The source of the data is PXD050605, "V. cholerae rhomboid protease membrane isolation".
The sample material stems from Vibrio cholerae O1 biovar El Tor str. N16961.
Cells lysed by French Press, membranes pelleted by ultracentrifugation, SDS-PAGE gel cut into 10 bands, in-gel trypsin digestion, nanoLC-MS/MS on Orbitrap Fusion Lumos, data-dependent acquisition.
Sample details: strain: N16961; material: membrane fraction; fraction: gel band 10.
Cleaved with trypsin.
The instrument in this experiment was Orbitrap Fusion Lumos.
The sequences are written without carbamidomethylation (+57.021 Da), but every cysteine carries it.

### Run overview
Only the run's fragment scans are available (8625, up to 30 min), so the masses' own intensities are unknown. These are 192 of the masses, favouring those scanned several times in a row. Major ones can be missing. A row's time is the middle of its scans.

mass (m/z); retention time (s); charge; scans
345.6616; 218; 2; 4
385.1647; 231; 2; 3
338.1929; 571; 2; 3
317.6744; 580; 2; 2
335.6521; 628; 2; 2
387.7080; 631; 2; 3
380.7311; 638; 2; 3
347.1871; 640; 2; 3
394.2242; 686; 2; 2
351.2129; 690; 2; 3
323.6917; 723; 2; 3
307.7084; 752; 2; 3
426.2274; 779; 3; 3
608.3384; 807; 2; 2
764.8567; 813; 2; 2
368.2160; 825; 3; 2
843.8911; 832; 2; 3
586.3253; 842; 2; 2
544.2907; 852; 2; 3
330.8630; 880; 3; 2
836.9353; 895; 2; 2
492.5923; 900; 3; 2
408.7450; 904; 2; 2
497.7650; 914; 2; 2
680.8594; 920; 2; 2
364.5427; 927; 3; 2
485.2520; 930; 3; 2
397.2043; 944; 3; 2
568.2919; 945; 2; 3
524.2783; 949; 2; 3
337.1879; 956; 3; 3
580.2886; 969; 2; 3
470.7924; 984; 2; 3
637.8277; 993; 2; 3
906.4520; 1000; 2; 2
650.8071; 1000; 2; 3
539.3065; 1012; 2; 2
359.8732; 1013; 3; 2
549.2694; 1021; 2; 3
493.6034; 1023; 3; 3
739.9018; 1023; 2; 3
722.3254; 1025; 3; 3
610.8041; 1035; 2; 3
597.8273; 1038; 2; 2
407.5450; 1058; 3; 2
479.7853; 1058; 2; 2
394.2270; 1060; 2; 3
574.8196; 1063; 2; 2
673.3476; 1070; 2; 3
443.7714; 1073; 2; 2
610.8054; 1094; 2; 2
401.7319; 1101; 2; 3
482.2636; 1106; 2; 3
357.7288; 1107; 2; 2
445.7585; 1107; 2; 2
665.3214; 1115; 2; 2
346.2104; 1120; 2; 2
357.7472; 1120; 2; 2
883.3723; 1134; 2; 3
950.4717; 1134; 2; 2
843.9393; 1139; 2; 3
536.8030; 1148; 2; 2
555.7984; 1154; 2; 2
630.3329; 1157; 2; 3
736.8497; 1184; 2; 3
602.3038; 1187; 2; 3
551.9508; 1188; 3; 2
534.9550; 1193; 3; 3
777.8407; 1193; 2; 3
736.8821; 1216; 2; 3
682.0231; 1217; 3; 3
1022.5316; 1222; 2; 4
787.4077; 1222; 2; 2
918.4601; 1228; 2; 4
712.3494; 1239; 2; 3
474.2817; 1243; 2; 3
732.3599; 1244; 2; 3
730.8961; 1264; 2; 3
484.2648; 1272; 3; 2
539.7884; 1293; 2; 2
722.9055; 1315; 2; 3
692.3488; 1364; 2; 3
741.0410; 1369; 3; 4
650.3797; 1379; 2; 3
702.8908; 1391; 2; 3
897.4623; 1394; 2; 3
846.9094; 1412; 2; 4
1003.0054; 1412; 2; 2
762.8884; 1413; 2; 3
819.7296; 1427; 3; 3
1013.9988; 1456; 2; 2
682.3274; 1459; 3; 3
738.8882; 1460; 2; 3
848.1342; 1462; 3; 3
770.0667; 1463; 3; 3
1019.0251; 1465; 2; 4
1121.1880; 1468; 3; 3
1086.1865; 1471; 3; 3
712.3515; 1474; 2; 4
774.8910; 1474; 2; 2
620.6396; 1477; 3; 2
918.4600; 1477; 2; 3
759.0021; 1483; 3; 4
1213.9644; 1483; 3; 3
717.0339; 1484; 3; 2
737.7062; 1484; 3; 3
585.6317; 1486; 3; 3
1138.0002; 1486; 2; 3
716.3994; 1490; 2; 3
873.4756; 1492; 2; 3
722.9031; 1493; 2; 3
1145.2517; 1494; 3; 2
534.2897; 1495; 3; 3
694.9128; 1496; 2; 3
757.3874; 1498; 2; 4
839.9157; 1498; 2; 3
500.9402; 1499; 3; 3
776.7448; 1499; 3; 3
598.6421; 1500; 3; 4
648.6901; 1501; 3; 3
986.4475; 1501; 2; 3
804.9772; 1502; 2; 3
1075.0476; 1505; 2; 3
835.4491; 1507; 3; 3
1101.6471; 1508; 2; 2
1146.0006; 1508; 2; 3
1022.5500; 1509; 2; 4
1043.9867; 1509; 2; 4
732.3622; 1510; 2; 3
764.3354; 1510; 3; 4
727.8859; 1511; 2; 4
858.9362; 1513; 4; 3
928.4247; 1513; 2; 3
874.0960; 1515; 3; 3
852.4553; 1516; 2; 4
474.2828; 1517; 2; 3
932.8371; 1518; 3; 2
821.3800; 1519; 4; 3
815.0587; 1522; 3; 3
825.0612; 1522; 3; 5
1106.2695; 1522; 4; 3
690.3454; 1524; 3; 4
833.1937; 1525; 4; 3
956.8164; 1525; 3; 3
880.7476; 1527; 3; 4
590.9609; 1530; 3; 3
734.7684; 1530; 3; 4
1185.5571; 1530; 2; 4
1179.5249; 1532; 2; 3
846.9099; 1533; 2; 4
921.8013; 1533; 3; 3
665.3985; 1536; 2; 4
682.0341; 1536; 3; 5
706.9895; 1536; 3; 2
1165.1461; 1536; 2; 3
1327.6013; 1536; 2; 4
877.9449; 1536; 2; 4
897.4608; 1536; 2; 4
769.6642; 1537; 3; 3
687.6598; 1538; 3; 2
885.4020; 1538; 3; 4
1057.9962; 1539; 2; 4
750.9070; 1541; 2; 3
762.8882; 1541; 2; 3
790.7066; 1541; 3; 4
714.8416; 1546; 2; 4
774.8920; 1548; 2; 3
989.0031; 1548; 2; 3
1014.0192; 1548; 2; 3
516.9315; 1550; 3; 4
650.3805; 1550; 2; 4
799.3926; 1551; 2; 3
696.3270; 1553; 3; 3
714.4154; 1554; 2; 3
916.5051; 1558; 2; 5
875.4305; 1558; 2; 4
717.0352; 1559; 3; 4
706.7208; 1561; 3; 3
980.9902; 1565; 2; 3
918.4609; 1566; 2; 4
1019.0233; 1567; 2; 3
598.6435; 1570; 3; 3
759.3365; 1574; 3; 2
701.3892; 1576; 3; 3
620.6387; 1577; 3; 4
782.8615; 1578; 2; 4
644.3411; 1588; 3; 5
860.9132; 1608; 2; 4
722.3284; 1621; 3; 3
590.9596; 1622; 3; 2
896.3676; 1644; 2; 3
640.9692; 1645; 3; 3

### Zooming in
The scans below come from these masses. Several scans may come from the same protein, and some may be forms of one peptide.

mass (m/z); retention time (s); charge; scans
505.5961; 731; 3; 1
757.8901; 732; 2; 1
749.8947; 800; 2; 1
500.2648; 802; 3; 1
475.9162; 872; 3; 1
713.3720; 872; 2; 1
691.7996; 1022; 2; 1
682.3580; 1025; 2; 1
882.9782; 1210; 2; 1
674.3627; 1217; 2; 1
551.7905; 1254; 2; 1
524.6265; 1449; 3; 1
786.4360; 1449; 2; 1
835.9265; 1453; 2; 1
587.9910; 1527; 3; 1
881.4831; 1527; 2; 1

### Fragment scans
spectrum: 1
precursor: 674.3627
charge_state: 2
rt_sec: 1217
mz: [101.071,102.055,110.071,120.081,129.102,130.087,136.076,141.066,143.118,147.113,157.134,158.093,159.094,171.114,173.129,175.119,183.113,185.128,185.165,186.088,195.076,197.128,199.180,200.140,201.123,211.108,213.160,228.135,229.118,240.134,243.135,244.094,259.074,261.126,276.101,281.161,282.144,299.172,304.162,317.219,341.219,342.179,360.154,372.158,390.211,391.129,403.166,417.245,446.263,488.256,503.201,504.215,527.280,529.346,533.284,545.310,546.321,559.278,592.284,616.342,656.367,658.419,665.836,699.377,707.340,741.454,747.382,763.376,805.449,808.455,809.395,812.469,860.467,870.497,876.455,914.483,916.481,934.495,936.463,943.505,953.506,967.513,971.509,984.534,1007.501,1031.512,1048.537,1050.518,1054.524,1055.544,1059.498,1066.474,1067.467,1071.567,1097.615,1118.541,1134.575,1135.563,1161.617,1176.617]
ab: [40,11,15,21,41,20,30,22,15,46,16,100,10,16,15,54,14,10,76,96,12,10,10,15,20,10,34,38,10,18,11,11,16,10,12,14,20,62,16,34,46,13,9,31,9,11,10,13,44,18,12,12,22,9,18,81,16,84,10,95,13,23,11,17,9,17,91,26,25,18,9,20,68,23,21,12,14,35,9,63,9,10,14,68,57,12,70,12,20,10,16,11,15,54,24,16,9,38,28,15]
Best match: IVQM[Oxidation]LMAGAIER (prob. 0.95)
Source protein: Flagellar secretion chaperone FliS (fliS, Q9KQ65)
Peak assignments: 101.071 (immonium Q), 102.055 (immonium E), 158.093 (y1-NH3), 175.119 (y1), 185.165 (a2), 213.160 (b2), 304.162 (y2), 341.219 (b3), 417.245 (y3), 488.256 (b4), 545.310 (y5), 559.278 (y10-H2O++), 616.342 (y6), 747.382 (y7), 860.467 (y8), 943.505 (y9-CH4SO), 1007.501 (y9), 1071.567 (y10-CH4SO), 1118.541 (y10-NH3), 1135.563 (y10)

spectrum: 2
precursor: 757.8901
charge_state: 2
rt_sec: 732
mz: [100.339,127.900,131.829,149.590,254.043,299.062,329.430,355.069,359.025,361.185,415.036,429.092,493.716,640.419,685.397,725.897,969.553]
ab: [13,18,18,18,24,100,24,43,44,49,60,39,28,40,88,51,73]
Best match: AAM[Oxidation]QQGNIPVKGER (prob. 0.60)
Source protein: Flagellar secretion chaperone FliS (fliS, Q9KQ65), if the peptide is right
Peak assignments: 361.185 (y3), 685.397 (y6), 725.897 (parent-CH4SO++), 969.553 (y9)

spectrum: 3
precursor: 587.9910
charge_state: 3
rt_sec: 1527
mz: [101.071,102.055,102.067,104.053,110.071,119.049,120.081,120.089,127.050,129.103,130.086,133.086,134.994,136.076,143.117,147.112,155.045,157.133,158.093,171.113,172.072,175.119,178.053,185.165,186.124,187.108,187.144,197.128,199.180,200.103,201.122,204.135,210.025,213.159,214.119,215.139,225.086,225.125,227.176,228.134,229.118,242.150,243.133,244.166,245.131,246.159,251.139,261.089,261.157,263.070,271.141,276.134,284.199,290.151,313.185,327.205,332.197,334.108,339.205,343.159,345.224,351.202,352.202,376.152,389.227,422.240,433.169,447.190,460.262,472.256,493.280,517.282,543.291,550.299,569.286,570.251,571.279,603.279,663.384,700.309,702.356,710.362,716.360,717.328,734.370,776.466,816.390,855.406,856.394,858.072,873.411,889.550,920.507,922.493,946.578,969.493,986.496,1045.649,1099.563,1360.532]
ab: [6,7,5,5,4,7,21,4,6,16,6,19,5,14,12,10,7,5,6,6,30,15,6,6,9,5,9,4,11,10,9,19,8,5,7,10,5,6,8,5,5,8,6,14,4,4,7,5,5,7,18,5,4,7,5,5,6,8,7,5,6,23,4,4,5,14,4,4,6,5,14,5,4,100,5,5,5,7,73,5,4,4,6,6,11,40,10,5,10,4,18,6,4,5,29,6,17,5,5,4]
Best match: GNVIDM[Oxidation]AVGIIIGAAFGK (prob. 0.99)
Source protein: Large-conductance mechanosensitive channel (mscL, Q9KLX9)
Peak assignments: 104.053 (immonium M), 120.081 (immonium F), 129.103 (y1-H2O), 130.086 (y1-NH3), 143.117 (internal-AV-CO), 147.112 (y1), 155.045 (b2-NH3), 171.113 (internal-AV), 172.072 (b2), 185.165 (internal-VI-CO), 186.124 (y2-H2O), 187.108 (y2-NH3), 199.180 (internal-II-CO), 200.103 (internal-GAA), 201.122 (internal-ID-CO), 204.135 (y2), 213.159 (internal-VI), 214.119 (internal-NV), 227.176 (internal-II), 228.134 (internal-AVG), 229.118 (internal-ID), 242.150 (internal-IGA), 263.070 (internal-DM[Oxidation]), 271.141 (b3), 276.134 (internal-AFG), 284.199 (internal-GII), 290.151 (internal-AAF), 313.185 (internal-IGAA), 327.205 (internal-NVI), 332.197 (y7++), 334.108 (internal-DM[Oxidation]A), 351.202 (y3), 376.152 (internal-IDM[Oxidation]), 422.240 (y4), 447.190 (internal-IDM[Oxidation]A), 493.280 (y5), 550.299 (y6), 663.384 (y7), 700.309 (b7-NH3), 717.328 (b7), 776.466 (y8), 816.390 (b8), 855.406 (b9-H2O), 856.394 (b9-NH3), 873.411 (b9), 889.550 (y9), 946.578 (y10), 986.496 (b10), 1045.649 (y11), 1099.563 (b11)

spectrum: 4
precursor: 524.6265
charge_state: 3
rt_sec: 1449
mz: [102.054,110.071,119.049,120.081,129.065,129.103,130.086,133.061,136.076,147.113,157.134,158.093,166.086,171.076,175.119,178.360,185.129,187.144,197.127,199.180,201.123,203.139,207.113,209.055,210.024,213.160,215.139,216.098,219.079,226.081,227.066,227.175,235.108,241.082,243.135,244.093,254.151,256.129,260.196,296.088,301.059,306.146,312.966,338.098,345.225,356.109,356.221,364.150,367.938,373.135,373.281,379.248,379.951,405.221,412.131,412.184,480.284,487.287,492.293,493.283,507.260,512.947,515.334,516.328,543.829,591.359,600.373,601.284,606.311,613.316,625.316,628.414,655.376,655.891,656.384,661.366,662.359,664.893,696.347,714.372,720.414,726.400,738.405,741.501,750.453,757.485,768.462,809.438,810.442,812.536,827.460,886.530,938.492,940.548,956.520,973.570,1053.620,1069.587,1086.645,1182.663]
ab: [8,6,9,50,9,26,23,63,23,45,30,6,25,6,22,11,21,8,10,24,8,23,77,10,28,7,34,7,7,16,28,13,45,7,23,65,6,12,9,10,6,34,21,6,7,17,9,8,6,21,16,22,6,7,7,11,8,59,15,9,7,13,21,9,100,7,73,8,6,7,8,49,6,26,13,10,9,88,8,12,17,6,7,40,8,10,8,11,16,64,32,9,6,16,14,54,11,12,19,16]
Best match: DQELLSEIRDLLK (prob. 0.99)
Source protein: Large-conductance mechanosensitive channel (mscL, Q9KLX9)
Peak assignments: 102.054 (immonium E), 129.103 (y1-H2O), 130.086 (y1-NH3), 147.113 (y1), 187.144 (y3++), 216.098 (a2), 226.081 (b2-H2O), 227.066 (b2-NH3), 244.093 (b2), 260.196 (y2), 356.109 (b3-NH3), 356.221 (internal-ELL), 373.135 (b3), 373.281 (y3), 379.248 (y6++), 487.287 (y8++), 543.829 (y9++), 591.359 (y10-H2O++), 600.373 (y10++), 655.891 (y11-H2O++), 656.384 (y11-NH3++), 664.893 (y11++), 720.414 (y12-NH3++), 757.485 (y6), 886.530 (y7), 973.570 (y8), 1086.645 (y9)

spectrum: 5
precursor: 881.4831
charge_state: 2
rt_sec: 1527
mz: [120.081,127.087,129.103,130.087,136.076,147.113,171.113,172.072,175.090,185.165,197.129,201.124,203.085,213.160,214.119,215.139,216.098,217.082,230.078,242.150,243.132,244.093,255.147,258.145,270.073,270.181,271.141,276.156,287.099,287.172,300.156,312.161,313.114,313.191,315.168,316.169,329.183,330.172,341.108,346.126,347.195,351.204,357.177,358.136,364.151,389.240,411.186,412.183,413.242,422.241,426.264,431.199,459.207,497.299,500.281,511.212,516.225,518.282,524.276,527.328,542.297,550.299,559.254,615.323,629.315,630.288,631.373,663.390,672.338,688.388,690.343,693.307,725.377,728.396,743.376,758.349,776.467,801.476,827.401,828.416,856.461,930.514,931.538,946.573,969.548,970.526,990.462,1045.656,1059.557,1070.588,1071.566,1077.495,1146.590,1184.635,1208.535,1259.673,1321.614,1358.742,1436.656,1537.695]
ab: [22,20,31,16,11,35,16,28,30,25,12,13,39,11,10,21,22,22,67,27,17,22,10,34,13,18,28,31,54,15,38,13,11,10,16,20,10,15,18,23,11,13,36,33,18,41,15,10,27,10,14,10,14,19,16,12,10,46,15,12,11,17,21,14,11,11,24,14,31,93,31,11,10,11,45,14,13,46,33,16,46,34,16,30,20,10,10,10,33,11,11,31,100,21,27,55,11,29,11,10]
The same neutral mass as scan 3, in a different charge state and at about the same time. The peaks in common include that scan's b3, y1, y3, y4, y6, y7, y8 and y10.
Best match: GNVIDM[Oxidation]AVGIIIGAAFGK (prob. 0.90)
Source protein: Large-conductance mechanosensitive channel (mscL, Q9KLX9)
Peak assignments: 120.081 (immonium F), 129.103 (y1-H2O), 130.087 (y1-NH3), 147.113 (y1), 172.072 (b2), 271.141 (b3), 351.204 (y3), 422.241 (y4), 550.299 (y6), 663.390 (y7), 776.467 (y8), 946.573 (y10)
Looks chimeric with: AMLQDIAILTGGVVISEEIGLELEK, charge 3, m/z 881.15; its peaks: 203.085 (b2), 276.156 (y2), 316.169 (b3), 389.240 (y3), 518.282 (y4), 559.254 (b5), 672.338 (b6), 688.388 (y6), 743.376 (b7), 801.476 (y7), 856.461 (b8), 930.514 (y8), 969.548 (b9), 1059.557 (y9), 1070.588 (b10), 1146.590 (y10), 1184.635 (b12), 1259.673 (y11), 1358.742 (y12)

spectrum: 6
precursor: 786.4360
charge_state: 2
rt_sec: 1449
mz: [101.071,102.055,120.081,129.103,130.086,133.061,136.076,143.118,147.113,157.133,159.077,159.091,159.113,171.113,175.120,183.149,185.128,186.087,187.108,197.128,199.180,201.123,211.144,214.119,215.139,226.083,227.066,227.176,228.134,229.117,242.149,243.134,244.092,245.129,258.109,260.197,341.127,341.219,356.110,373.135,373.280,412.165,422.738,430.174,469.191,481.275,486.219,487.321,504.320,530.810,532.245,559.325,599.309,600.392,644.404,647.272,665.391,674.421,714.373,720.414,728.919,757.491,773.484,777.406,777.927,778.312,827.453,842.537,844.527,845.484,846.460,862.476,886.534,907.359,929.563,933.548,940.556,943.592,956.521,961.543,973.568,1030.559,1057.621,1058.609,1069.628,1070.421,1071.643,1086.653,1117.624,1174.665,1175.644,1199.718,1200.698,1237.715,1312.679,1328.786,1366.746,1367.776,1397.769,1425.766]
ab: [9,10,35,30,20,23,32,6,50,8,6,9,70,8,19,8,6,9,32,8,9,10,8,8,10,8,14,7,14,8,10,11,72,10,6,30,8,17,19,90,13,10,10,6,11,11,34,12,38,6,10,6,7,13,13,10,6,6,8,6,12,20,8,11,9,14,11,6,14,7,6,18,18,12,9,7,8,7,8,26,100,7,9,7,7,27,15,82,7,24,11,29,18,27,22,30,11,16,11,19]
The same neutral mass as scan 4, in a different charge state and at about the same time. Shared peaks include scan 4's b3, y1, y2, y3, y6, y7, y8 and y9.
Best match: DQELLSEIRDLLK (prob. 0.99)
Source protein: Large-conductance mechanosensitive channel (mscL, Q9KLX9)
Peak assignments: 101.071 (immonium Q), 102.055 (immonium E), 129.103 (y1-H2O), 130.086 (y1-NH3), 147.113 (y1), 199.180 (internal-LL-CO), 201.123 (internal-LS), 215.139 (internal-EL-CO), 226.083 (b2-H2O), 227.066 (b2-NH3), 227.176 (internal-LL), 229.117 (internal-DL), 243.134 (internal-EL), 244.092 (b2), 258.109 (internal-QE), 260.197 (y2), 356.110 (b3-NH3), 373.135 (b3), 373.280 (y3), 469.191 (b4-NH3), 486.219 (b4), 599.309 (b5), 644.404 (y5), 720.414 (y12-NH3++), 728.919 (y12++), 757.491 (y6), 777.927 (parent-NH3++), 886.534 (y7), 973.568 (y8), 1069.628 (y9-NH3), 1086.653 (y9), 1312.679 (b11), 1328.786 (y11), 1397.769 (a12), 1425.766 (b12)
Looks chimeric with: ADGWAVGFNLGTVYEMDENNR, charge 3, m/z 786.69; its peaks: 175.120 (y1), 430.174 (b4), 532.245 (y4), 647.272 (y5), 778.312 (y6), 907.359 (y7), 1070.421 (y8)

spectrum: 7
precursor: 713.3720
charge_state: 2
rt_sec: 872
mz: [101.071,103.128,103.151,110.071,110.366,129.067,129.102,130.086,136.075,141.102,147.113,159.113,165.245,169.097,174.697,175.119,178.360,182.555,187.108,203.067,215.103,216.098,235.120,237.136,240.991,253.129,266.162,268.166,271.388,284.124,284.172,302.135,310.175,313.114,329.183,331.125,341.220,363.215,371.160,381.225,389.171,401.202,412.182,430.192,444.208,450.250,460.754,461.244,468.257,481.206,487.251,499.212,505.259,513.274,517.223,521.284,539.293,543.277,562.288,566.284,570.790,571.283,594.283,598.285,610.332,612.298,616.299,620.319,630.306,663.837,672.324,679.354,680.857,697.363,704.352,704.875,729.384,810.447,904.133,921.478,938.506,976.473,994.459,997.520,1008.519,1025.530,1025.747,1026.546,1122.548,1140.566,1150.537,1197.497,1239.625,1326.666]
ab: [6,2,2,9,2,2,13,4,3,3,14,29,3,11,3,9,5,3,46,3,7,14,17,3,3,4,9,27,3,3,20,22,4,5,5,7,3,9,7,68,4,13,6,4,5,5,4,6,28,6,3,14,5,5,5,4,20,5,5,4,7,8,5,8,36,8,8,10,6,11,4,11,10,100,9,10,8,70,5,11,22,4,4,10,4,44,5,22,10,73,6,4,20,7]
Best match: VSVDSQLSAASPHK (prob. 0.99)
Source protein: Flagellar secretion chaperone FliS (fliS, Q9KQ65)
Peak assignments: 101.071 (immonium Q), 110.071 (immonium H), 129.102 (y1-H2O), 130.086 (y1-NH3), 147.113 (y1), 159.113 (a2), 169.097 (b2-H2O), 187.108 (b2), 203.067 (internal-DS), 215.103 (internal-VD), 216.098 (internal-SQ), 235.120 (internal-PH), 266.162 (y2-H2O), 268.166 (b3-H2O), 284.124 (internal-SVD-H2O), 284.172 (y2), 302.135 (internal-SVD), 313.114 (internal-DSQ-H2O), 329.183 (internal-SQL), 331.125 (internal-DSQ), 363.215 (y3-H2O), 381.225 (y3), 401.202 (b4), 430.192 (internal-VDSQ), 444.208 (internal-DSQL), 450.250 (y4-H2O), 460.754 (y9-H2O++), 461.244 (y9-NH3++), 468.257 (y4), 513.274 (y10++), 521.284 (y5-H2O), 539.293 (y5), 570.790 (y11++), 598.285 (b6-H2O), 610.332 (y6), 616.299 (b6), 620.319 (y12++), 663.837 (y13++), 679.354 (y7-H2O), 697.363 (y7), 729.384 (b7), 810.447 (y8), 921.478 (y9-NH3), 938.506 (y9), 1008.519 (y10-NH3), 1025.530 (y10), 1122.548 (y11-H2O), 1140.566 (y11), 1239.625 (y12), 1326.666 (y13)

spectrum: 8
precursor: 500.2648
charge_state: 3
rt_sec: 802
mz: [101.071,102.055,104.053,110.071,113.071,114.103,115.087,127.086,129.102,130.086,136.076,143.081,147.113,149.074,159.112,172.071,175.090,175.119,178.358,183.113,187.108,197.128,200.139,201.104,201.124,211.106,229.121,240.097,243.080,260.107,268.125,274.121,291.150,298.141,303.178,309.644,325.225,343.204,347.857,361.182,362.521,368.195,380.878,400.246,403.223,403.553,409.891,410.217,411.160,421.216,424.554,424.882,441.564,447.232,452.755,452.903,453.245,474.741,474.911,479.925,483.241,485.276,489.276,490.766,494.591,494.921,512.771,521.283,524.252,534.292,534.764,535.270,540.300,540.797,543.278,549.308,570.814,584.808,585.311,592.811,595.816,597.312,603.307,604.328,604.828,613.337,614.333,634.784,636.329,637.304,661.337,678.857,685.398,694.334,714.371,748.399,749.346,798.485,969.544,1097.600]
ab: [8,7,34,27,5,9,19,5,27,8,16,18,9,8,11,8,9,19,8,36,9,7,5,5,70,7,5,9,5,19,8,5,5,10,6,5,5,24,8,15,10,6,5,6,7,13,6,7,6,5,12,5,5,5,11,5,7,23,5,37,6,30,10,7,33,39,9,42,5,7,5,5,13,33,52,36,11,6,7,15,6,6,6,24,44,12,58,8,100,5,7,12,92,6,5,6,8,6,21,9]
Best match: AAMQQGNIPVKGER (prob. 0.99)
Source protein: Flagellar secretion chaperone FliS (fliS, Q9KQ65)
Peak assignments: 101.071 (immonium Q), 102.055 (immonium E), 104.053 (immonium M), 115.087 (a2), 143.081 (b2), 175.119 (y1), 274.121 (b3), 325.225 (internal-PVK), 343.204 (y6++), 361.182 (y3), 452.903 (y12+++), 485.276 (y9++), 489.276 (y4), 494.591 (parent-NH3+++), 494.921 (parent-NH3+++ isotope), 540.300 (y10-H2O++), 540.797 (y10-NH3++), 549.308 (y10++), 604.328 (y11-H2O++), 604.828 (y11-NH3++), 613.337 (y11++), 678.857 (y12++), 685.398 (y6), 714.371 (y13++), 798.485 (y7), 969.544 (y9), 1097.600 (y10)

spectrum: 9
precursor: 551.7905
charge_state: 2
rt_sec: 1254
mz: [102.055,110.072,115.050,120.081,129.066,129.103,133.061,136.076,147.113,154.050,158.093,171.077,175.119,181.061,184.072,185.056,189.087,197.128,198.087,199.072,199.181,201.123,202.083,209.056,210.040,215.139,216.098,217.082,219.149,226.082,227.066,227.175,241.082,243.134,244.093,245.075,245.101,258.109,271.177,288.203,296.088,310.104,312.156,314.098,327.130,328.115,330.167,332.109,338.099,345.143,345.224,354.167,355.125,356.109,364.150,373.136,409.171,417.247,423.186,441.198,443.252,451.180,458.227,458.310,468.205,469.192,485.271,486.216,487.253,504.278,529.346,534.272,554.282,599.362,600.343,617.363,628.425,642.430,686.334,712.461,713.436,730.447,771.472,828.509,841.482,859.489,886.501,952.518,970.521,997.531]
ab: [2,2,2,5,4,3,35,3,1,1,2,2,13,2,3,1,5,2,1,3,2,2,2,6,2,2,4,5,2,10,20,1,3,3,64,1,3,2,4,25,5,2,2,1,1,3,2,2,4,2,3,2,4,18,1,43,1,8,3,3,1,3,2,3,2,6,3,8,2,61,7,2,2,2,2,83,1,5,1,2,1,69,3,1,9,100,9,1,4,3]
Compared with scan 6, this peptide measures about 469.29 Da lighter. The peaks in common include scan 6's b2, b3 and b4. Shifted by that mass: scan 6's y5 to 175.119 (y1 here), y6 to 288.203 (y2 here), y7 to 417.247 (y3 here), y8 to 504.278 (y4 here), y9 to 617.363 (y5 here).
Best match: DQELLSEIR (prob. 0.99)
Source protein: Large-conductance mechanosensitive channel (mscL, Q9KLX9)
Peak assignments: 102.055 (immonium E), 158.093 (y1-NH3), 175.119 (y1), 189.087 (internal-SE-CO), 199.072 (internal-SE-H2O), 199.181 (internal-LL-CO), 201.123 (internal-LS), 215.139 (internal-EL-CO), 216.098 (a2), 217.082 (internal-SE), 226.082 (b2-H2O), 227.066 (b2-NH3), 227.175 (internal-LL), 243.134 (internal-EL), 244.093 (b2), 258.109 (internal-QE), 271.177 (y2-NH3), 288.203 (y2), 312.156 (internal-LSE-H2O), 330.167 (internal-LSE), 345.143 (a3), 355.125 (b3-H2O), 356.109 (b3-NH3), 373.136 (b3), 417.247 (y3), 443.252 (internal-ELLS), 458.227 (a4), 468.205 (b4-H2O), 469.192 (b4-NH3), 485.271 (y8-H2O++), 486.216 (b4), 487.253 (y4-NH3), 504.278 (y4), 617.363 (y5), 686.334 (b6), 730.447 (y6), 841.482 (y7-H2O), 859.489 (y7), 970.521 (y8-NH3)

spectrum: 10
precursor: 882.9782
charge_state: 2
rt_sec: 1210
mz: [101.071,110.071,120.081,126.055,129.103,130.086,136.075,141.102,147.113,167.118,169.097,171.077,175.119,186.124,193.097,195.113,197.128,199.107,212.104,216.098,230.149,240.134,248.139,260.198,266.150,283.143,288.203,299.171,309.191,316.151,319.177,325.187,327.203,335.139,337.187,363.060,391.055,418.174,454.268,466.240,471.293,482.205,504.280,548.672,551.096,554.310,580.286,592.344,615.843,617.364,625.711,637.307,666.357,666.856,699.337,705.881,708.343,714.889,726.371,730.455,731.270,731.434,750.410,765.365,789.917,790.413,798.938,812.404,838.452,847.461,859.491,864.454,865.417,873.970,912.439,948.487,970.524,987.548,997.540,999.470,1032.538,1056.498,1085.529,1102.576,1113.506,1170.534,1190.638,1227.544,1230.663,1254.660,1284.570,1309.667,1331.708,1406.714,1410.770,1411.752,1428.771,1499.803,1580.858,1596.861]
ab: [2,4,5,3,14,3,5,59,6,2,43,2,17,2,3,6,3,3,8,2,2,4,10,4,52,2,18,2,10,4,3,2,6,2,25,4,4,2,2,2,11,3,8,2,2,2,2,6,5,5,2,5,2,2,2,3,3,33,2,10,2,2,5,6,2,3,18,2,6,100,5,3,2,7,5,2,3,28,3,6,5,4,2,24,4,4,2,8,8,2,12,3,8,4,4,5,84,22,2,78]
Against scan 9, this peptide measures about 662.38 Da heavier. Recurring here: that scan's y1, y2, y4, y5 and y7.
Best match: APPAPTKDQELLSEIR (prob. 0.99)
Source protein: Large-conductance mechanosensitive channel (mscL, Q9KLX9)
Peak assignments: 101.071 (immonium Q), 141.102 (a2), 167.118 (internal-PP-CO), 169.097 (b2), 175.119 (y1), 195.113 (internal-PP), 199.107 (internal-PT), 230.149 (internal-TK), 248.139 (b3-H2O), 266.150 (b3), 288.203 (y2), 309.191 (a4), 319.177 (b4-H2O), 327.203 (internal-PTK), 337.187 (b4), 504.280 (y4), 592.344 (internal-PPAPTK), 615.843 (y10++), 617.364 (y5), 666.357 (y11++), 666.856 (y11++ isotope), 705.881 (y12-H2O++), 714.889 (y12++), 750.410 (y13++), 790.413 (y14-NH3++), 798.938 (y14++), 838.452 (y15-H2O++), 847.461 (y15++), 859.491 (y7), 873.970 (parent-H2O++), 970.524 (y8-NH3), 987.548 (y8), 1102.576 (y9), 1230.663 (y10), 1331.708 (y11), 1410.770 (y12-H2O), 1411.752 (y12-NH3), 1428.771 (y12), 1499.803 (y13), 1596.861 (y14)
Looks chimeric with: FSSCGGGGGSFGAGGGFGSR, charge 2, m/z 883.37; its peaks: 466.240 (y4), 580.286 (y6), 637.307 (y7), 708.343 (y8), 765.365 (y9), 912.439 (y10), 999.470 (y11), 1113.506 (y13), 1170.534 (y14), 1227.544 (y15), 1284.570 (y16)

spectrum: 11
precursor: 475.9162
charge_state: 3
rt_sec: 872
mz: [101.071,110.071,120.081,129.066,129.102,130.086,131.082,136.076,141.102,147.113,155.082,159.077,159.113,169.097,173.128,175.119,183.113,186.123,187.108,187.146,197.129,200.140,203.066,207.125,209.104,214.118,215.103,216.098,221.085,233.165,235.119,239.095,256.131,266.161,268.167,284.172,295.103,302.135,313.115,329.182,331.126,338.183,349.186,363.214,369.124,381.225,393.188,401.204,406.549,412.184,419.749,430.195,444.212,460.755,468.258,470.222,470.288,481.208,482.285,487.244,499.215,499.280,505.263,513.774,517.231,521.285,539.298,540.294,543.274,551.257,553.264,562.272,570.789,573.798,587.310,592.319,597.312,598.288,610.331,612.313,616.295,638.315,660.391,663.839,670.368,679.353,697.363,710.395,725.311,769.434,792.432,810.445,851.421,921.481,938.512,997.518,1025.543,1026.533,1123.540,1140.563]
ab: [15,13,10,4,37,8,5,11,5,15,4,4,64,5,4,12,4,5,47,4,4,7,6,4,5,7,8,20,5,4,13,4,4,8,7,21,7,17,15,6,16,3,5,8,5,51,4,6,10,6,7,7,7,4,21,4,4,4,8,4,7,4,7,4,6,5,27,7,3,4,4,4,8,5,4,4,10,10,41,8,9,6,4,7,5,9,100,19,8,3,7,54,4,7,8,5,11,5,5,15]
Same neutral mass as scan 7, in a different charge state and at about the same time. Recurring here: that scan's y6, y7, y8, y9, y10, y11, y11++ and y13++.
Best match: VSVDSQLSAASPHK (prob. 0.99)
Source protein: Flagellar secretion chaperone FliS (fliS, Q9KQ65)
Peak assignments: 101.071 (immonium Q), 110.071 (immonium H), 129.102 (y1-H2O), 130.086 (y1-NH3), 131.082 (internal-SA-CO), 147.113 (y1), 159.077 (internal-SA), 159.113 (a2), 169.097 (b2-H2O), 187.108 (b2), 203.066 (internal-DS), 207.125 (internal-PH-CO), 215.103 (internal-VD), 216.098 (internal-SQ), 235.119 (internal-PH), 256.131 (internal-ASP), 266.161 (y2-H2O), 268.167 (b3-H2O), 284.172 (y2), 302.135 (internal-SVD), 313.115 (internal-DSQ-H2O), 329.182 (internal-SQL), 331.126 (internal-DSQ), 349.186 (y7++), 363.214 (y3-H2O), 381.225 (y3), 393.188 (internal-ASPH), 401.204 (b4), 430.195 (internal-VDSQ), 444.212 (internal-DSQL), 460.755 (y9-H2O++), 468.258 (y4), 470.222 (b5-H2O), 521.285 (y5-H2O), 539.298 (y5), 562.272 (y11-NH3++), 570.789 (y11++), 592.319 (y6-H2O), 598.288 (b6-H2O), 610.331 (y6), 616.295 (b6), 663.839 (y13++), 679.353 (y7-H2O), 697.363 (y7), 792.432 (y8-H2O), 810.445 (y8), 921.481 (y9-NH3), 938.512 (y9), 1025.543 (y10), 1123.540 (y11-NH3), 1140.563 (y11)

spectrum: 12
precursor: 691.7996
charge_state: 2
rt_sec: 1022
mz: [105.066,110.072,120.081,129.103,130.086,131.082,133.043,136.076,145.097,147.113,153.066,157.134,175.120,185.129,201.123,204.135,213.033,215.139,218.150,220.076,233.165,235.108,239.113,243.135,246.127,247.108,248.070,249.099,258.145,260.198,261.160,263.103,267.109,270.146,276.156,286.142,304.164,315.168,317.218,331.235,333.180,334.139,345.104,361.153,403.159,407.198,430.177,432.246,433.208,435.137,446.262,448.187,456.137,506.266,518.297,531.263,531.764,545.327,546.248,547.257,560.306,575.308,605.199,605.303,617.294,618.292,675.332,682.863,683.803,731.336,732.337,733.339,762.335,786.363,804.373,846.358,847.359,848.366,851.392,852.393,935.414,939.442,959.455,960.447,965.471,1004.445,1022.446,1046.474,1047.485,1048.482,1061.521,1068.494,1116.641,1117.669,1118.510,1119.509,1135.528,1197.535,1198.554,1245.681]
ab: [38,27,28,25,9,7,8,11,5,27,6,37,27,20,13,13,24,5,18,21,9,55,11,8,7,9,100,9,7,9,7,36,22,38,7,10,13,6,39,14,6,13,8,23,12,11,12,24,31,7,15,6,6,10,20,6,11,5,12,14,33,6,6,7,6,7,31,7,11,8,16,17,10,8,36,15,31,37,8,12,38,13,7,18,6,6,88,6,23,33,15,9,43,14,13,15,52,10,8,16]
Best match: SCLSMEDGGDIAK (prob. 0.99)
Source protein: Flagellar secretion chaperone FliS (fliS, Q9KQ65)
Peak assignments: 129.103 (y1-H2O), 130.086 (y1-NH3), 133.043 (immonium C(cam)), 147.113 (y1), 201.123 (y2-NH3), 218.150 (y2), 220.076 (a2), 248.070 (b2), 286.142 (internal-GDI), 331.235 (y3), 345.104 (internal-DGGD), 361.153 (b3), 430.177 (b4-H2O), 446.262 (y4), 448.187 (b4), 560.306 (y6), 675.332 (y7), 786.363 (y8-H2O), 804.373 (y8), 935.414 (y9), 1004.445 (y10-H2O), 1022.446 (y10), 1118.510 (y11-NH3), 1119.509 (y11-NH3 isotope), 1135.528 (y11)

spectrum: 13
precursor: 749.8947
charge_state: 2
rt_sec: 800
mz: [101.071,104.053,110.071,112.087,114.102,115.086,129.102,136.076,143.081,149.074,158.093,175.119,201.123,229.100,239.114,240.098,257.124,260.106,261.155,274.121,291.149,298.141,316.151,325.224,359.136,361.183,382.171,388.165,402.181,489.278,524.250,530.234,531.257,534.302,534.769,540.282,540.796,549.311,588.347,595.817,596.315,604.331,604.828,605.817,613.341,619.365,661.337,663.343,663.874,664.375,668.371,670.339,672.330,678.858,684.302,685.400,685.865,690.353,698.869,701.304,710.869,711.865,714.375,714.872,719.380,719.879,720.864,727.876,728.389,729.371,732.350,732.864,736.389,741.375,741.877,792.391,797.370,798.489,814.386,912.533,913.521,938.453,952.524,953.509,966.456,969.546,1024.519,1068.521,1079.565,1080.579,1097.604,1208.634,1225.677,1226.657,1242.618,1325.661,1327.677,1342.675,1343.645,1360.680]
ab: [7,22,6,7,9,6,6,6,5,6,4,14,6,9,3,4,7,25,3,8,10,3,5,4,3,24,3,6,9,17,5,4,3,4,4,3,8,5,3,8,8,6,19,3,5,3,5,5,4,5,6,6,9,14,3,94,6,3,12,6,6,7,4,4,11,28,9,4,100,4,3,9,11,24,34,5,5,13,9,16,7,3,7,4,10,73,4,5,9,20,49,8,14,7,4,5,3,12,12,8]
Same neutral mass as scan 8, in a different charge state and at about the same time. Recurring here: that scan's y6, y7, y9, y10, y10++, y11++, y12++ and y13++.
Best match: AAMQQGNIPVKGER (prob. 0.99)
Source protein: Flagellar secretion chaperone FliS (fliS, Q9KQ65)
Peak assignments: 101.071 (immonium Q), 104.053 (immonium M), 112.087 (immonium R-NH3), 115.086 (a2), 143.081 (b2), 158.093 (y1-NH3), 175.119 (y1), 257.124 (internal-QQ), 260.106 (internal-MQ), 274.121 (b3), 325.224 (internal-PVK), 361.183 (y3), 388.165 (internal-MQQ), 402.181 (b4), 489.278 (y4), 530.234 (b5), 540.796 (y10-NH3++), 549.311 (y10++), 588.347 (y5), 604.331 (y11-H2O++), 604.828 (y11-NH3++), 613.341 (y11++), 668.371 (y6-NH3), 670.339 (y12-NH3++), 678.858 (y12++), 685.400 (y6), 701.304 (b7), 714.375 (y13++), 714.872 (y13++ isotope), 741.375 (parent-NH3++), 741.877 (parent-NH3++ isotope), 797.370 (b8-NH3), 798.489 (y7), 814.386 (b8), 912.533 (y8), 952.524 (y9-NH3), 969.546 (y9), 1080.579 (y10-NH3), 1097.604 (y10), 1208.634 (y11-NH3), 1225.677 (y11)

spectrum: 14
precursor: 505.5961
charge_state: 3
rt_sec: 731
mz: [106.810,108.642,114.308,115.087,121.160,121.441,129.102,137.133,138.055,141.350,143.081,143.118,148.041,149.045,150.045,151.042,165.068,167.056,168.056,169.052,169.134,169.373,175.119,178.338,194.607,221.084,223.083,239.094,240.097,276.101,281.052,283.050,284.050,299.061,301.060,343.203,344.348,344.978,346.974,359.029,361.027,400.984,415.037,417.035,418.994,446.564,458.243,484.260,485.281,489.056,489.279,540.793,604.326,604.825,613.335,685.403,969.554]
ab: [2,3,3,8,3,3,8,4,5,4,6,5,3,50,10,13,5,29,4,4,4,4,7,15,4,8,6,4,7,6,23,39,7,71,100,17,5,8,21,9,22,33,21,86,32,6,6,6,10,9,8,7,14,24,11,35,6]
Against scan 13, this peptide measures about 15.99 Da heavier. Recurring here: scan 13's b2, y1, y4, y6, y9 and y11++.
Best match: AAM[Oxidation]QQGNIPVKGER (prob. 0.90)
Source protein: Flagellar secretion chaperone FliS (fliS, Q9KQ65)
Peak assignments: 115.087 (a2), 143.081 (b2), 175.119 (y1), 343.203 (y6++), 485.281 (y9++), 489.279 (y4), 540.793 (y10-NH3++), 604.326 (y11-H2O++), 604.825 (y11-NH3++), 613.335 (y11++), 685.403 (y6), 969.554 (y9)

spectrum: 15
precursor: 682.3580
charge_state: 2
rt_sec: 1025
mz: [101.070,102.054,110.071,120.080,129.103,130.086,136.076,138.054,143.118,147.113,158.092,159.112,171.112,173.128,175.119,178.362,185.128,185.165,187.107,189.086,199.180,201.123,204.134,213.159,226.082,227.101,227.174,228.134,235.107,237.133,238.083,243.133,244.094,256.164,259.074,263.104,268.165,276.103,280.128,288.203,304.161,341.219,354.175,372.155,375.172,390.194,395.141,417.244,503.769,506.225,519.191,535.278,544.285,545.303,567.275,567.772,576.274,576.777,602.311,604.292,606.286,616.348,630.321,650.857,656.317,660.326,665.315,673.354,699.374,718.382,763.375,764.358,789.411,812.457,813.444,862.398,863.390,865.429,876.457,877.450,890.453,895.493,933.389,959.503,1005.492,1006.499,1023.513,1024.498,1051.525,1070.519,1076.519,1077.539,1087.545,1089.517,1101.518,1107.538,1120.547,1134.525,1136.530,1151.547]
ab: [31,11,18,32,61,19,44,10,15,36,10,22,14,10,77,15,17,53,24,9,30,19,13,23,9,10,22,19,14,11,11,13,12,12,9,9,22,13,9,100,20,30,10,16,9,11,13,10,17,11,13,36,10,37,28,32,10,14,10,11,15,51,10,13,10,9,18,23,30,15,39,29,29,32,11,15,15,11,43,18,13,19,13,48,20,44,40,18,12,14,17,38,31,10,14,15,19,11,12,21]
Relative to scan 1, this peptide measures about 15.99 Da heavier. Shared peaks include scan 1's b2, b3, y1, y2, y3, y5 and y6. Shifted by that mass: scan 1's y7 to 763.375, y8 to 876.457, y10 to 1151.547.
Best match: IVQM[Oxidation]LM[Oxidation]AGAIER (prob. 0.99)
Source protein: Flagellar secretion chaperone FliS (fliS, Q9KQ65)
Peak assignments: 101.070 (immonium Q), 102.054 (immonium E), 158.092 (y1-NH3), 175.119 (y1), 185.165 (a2), 213.159 (b2), 276.103 (internal-M[Oxidation]AG), 304.161 (y2), 341.219 (b3), 375.172 (internal-VQM[Oxidation]), 417.244 (y3), 544.285 (y10-CH4SO++), 545.303 (y5), 567.275 (y10-H2O++), 567.772 (y10-NH3++), 576.274 (y10++), 576.777 (y10++ isotope), 616.348 (y6), 673.354 (parent-H2O++), 699.374 (y7-CH4SO), 763.375 (y7), 812.457 (y8-CH4SO), 876.457 (y8), 1005.492 (y9-H2O), 1134.525 (y10-NH3), 1151.547 (y10)

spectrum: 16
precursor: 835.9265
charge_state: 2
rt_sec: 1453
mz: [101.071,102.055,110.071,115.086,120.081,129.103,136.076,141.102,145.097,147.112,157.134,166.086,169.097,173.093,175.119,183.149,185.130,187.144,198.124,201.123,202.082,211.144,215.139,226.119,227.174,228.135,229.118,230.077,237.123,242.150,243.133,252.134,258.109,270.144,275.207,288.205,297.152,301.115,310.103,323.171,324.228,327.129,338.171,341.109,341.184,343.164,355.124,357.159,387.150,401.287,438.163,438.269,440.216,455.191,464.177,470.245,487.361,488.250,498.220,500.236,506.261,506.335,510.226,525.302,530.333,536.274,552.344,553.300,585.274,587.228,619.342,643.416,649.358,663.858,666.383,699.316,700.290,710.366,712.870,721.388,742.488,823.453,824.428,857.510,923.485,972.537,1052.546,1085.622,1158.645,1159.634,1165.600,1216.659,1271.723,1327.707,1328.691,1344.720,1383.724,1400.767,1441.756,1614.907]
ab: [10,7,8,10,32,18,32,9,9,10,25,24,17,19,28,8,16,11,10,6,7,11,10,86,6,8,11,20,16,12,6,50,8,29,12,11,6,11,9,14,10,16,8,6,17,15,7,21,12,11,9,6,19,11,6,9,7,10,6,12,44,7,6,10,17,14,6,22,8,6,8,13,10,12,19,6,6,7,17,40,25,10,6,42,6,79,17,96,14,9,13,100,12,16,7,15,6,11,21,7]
Best match: NDPQMLDDVIEIIR (prob. 0.99)
Source protein: Flagellar secretion chaperone FliS (fliS, Q9KQ65)
Peak assignments: 101.071 (immonium Q), 102.055 (immonium E), 175.119 (y1), 202.082 (a2), 230.077 (b2), 288.205 (y2), 310.103 (b3-NH3), 327.129 (b3), 357.159 (internal-PQM), 401.287 (y3), 438.163 (b4-NH3), 455.191 (b4), 470.245 (internal-PQML), 530.333 (y4), 585.274 (internal-PQMLD), 643.416 (y5), 663.858 (y11-H2O++), 699.316 (b6), 712.870 (y12-NH3++), 721.388 (y12++), 742.488 (y6), 857.510 (y7), 972.537 (y8), 1085.622 (y9), 1216.659 (y10), 1327.707 (y11-NH3), 1344.720 (y11), 1441.756 (y12)
Looks chimeric with: IAEDNAYITIELNTNNEVVIKK, charge 3, m/z 835.45; its peaks: 147.112 (y1), 185.130 (b2), 275.207 (y2), 487.361 (y4), 1158.645 (y10), 1400.767 (y12), 1614.907 (y14)

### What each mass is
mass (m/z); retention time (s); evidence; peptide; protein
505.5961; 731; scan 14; AAM[Oxidation]QQGNIPVKGER; fliS
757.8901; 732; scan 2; AAM[Oxidation]QQGNIPVKGER (uncertain); fliS, if the peptide is right
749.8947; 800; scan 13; AAMQQGNIPVKGER; fliS
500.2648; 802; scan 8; AAMQQGNIPVKGER; fliS
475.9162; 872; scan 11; VSVDSQLSAASPHK; fliS
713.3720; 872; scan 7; VSVDSQLSAASPHK; fliS
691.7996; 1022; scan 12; SCLSMEDGGDIAK; fliS
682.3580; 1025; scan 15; IVQM[Oxidation]LM[Oxidation]AGAIER; fliS
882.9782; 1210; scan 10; APPAPTKDQELLSEIR; mscL
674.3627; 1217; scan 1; IVQM[Oxidation]LMAGAIER; fliS
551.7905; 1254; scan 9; DQELLSEIR; mscL
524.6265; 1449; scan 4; DQELLSEIRDLLK; mscL
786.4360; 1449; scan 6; DQELLSEIRDLLK; mscL
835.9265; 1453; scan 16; NDPQMLDDVIEIIR; fliS
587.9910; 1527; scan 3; GNVIDM[Oxidation]AVGIIIGAAFGK; mscL
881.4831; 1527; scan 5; GNVIDM[Oxidation]AVGIIIGAAFGK; mscL

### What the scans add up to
- Scans 1, 7, 8, 11, 12, 13, 14, 15 and 16: 5 peptides of Flagellar secretion chaperone FliS (fliS, Q9KQ65). These scans cover residues 11-36, 42-55, 68-80 and 100-113 of its 136 residues. Scan 2 may belong here too.
- Scans 3, 4, 5, 6, 9 and 10: 4 peptides of Large-conductance mechanosensitive channel (mscL, Q9KLX9). These scans cover residues 14-31 and 112-131 of its 136 residues.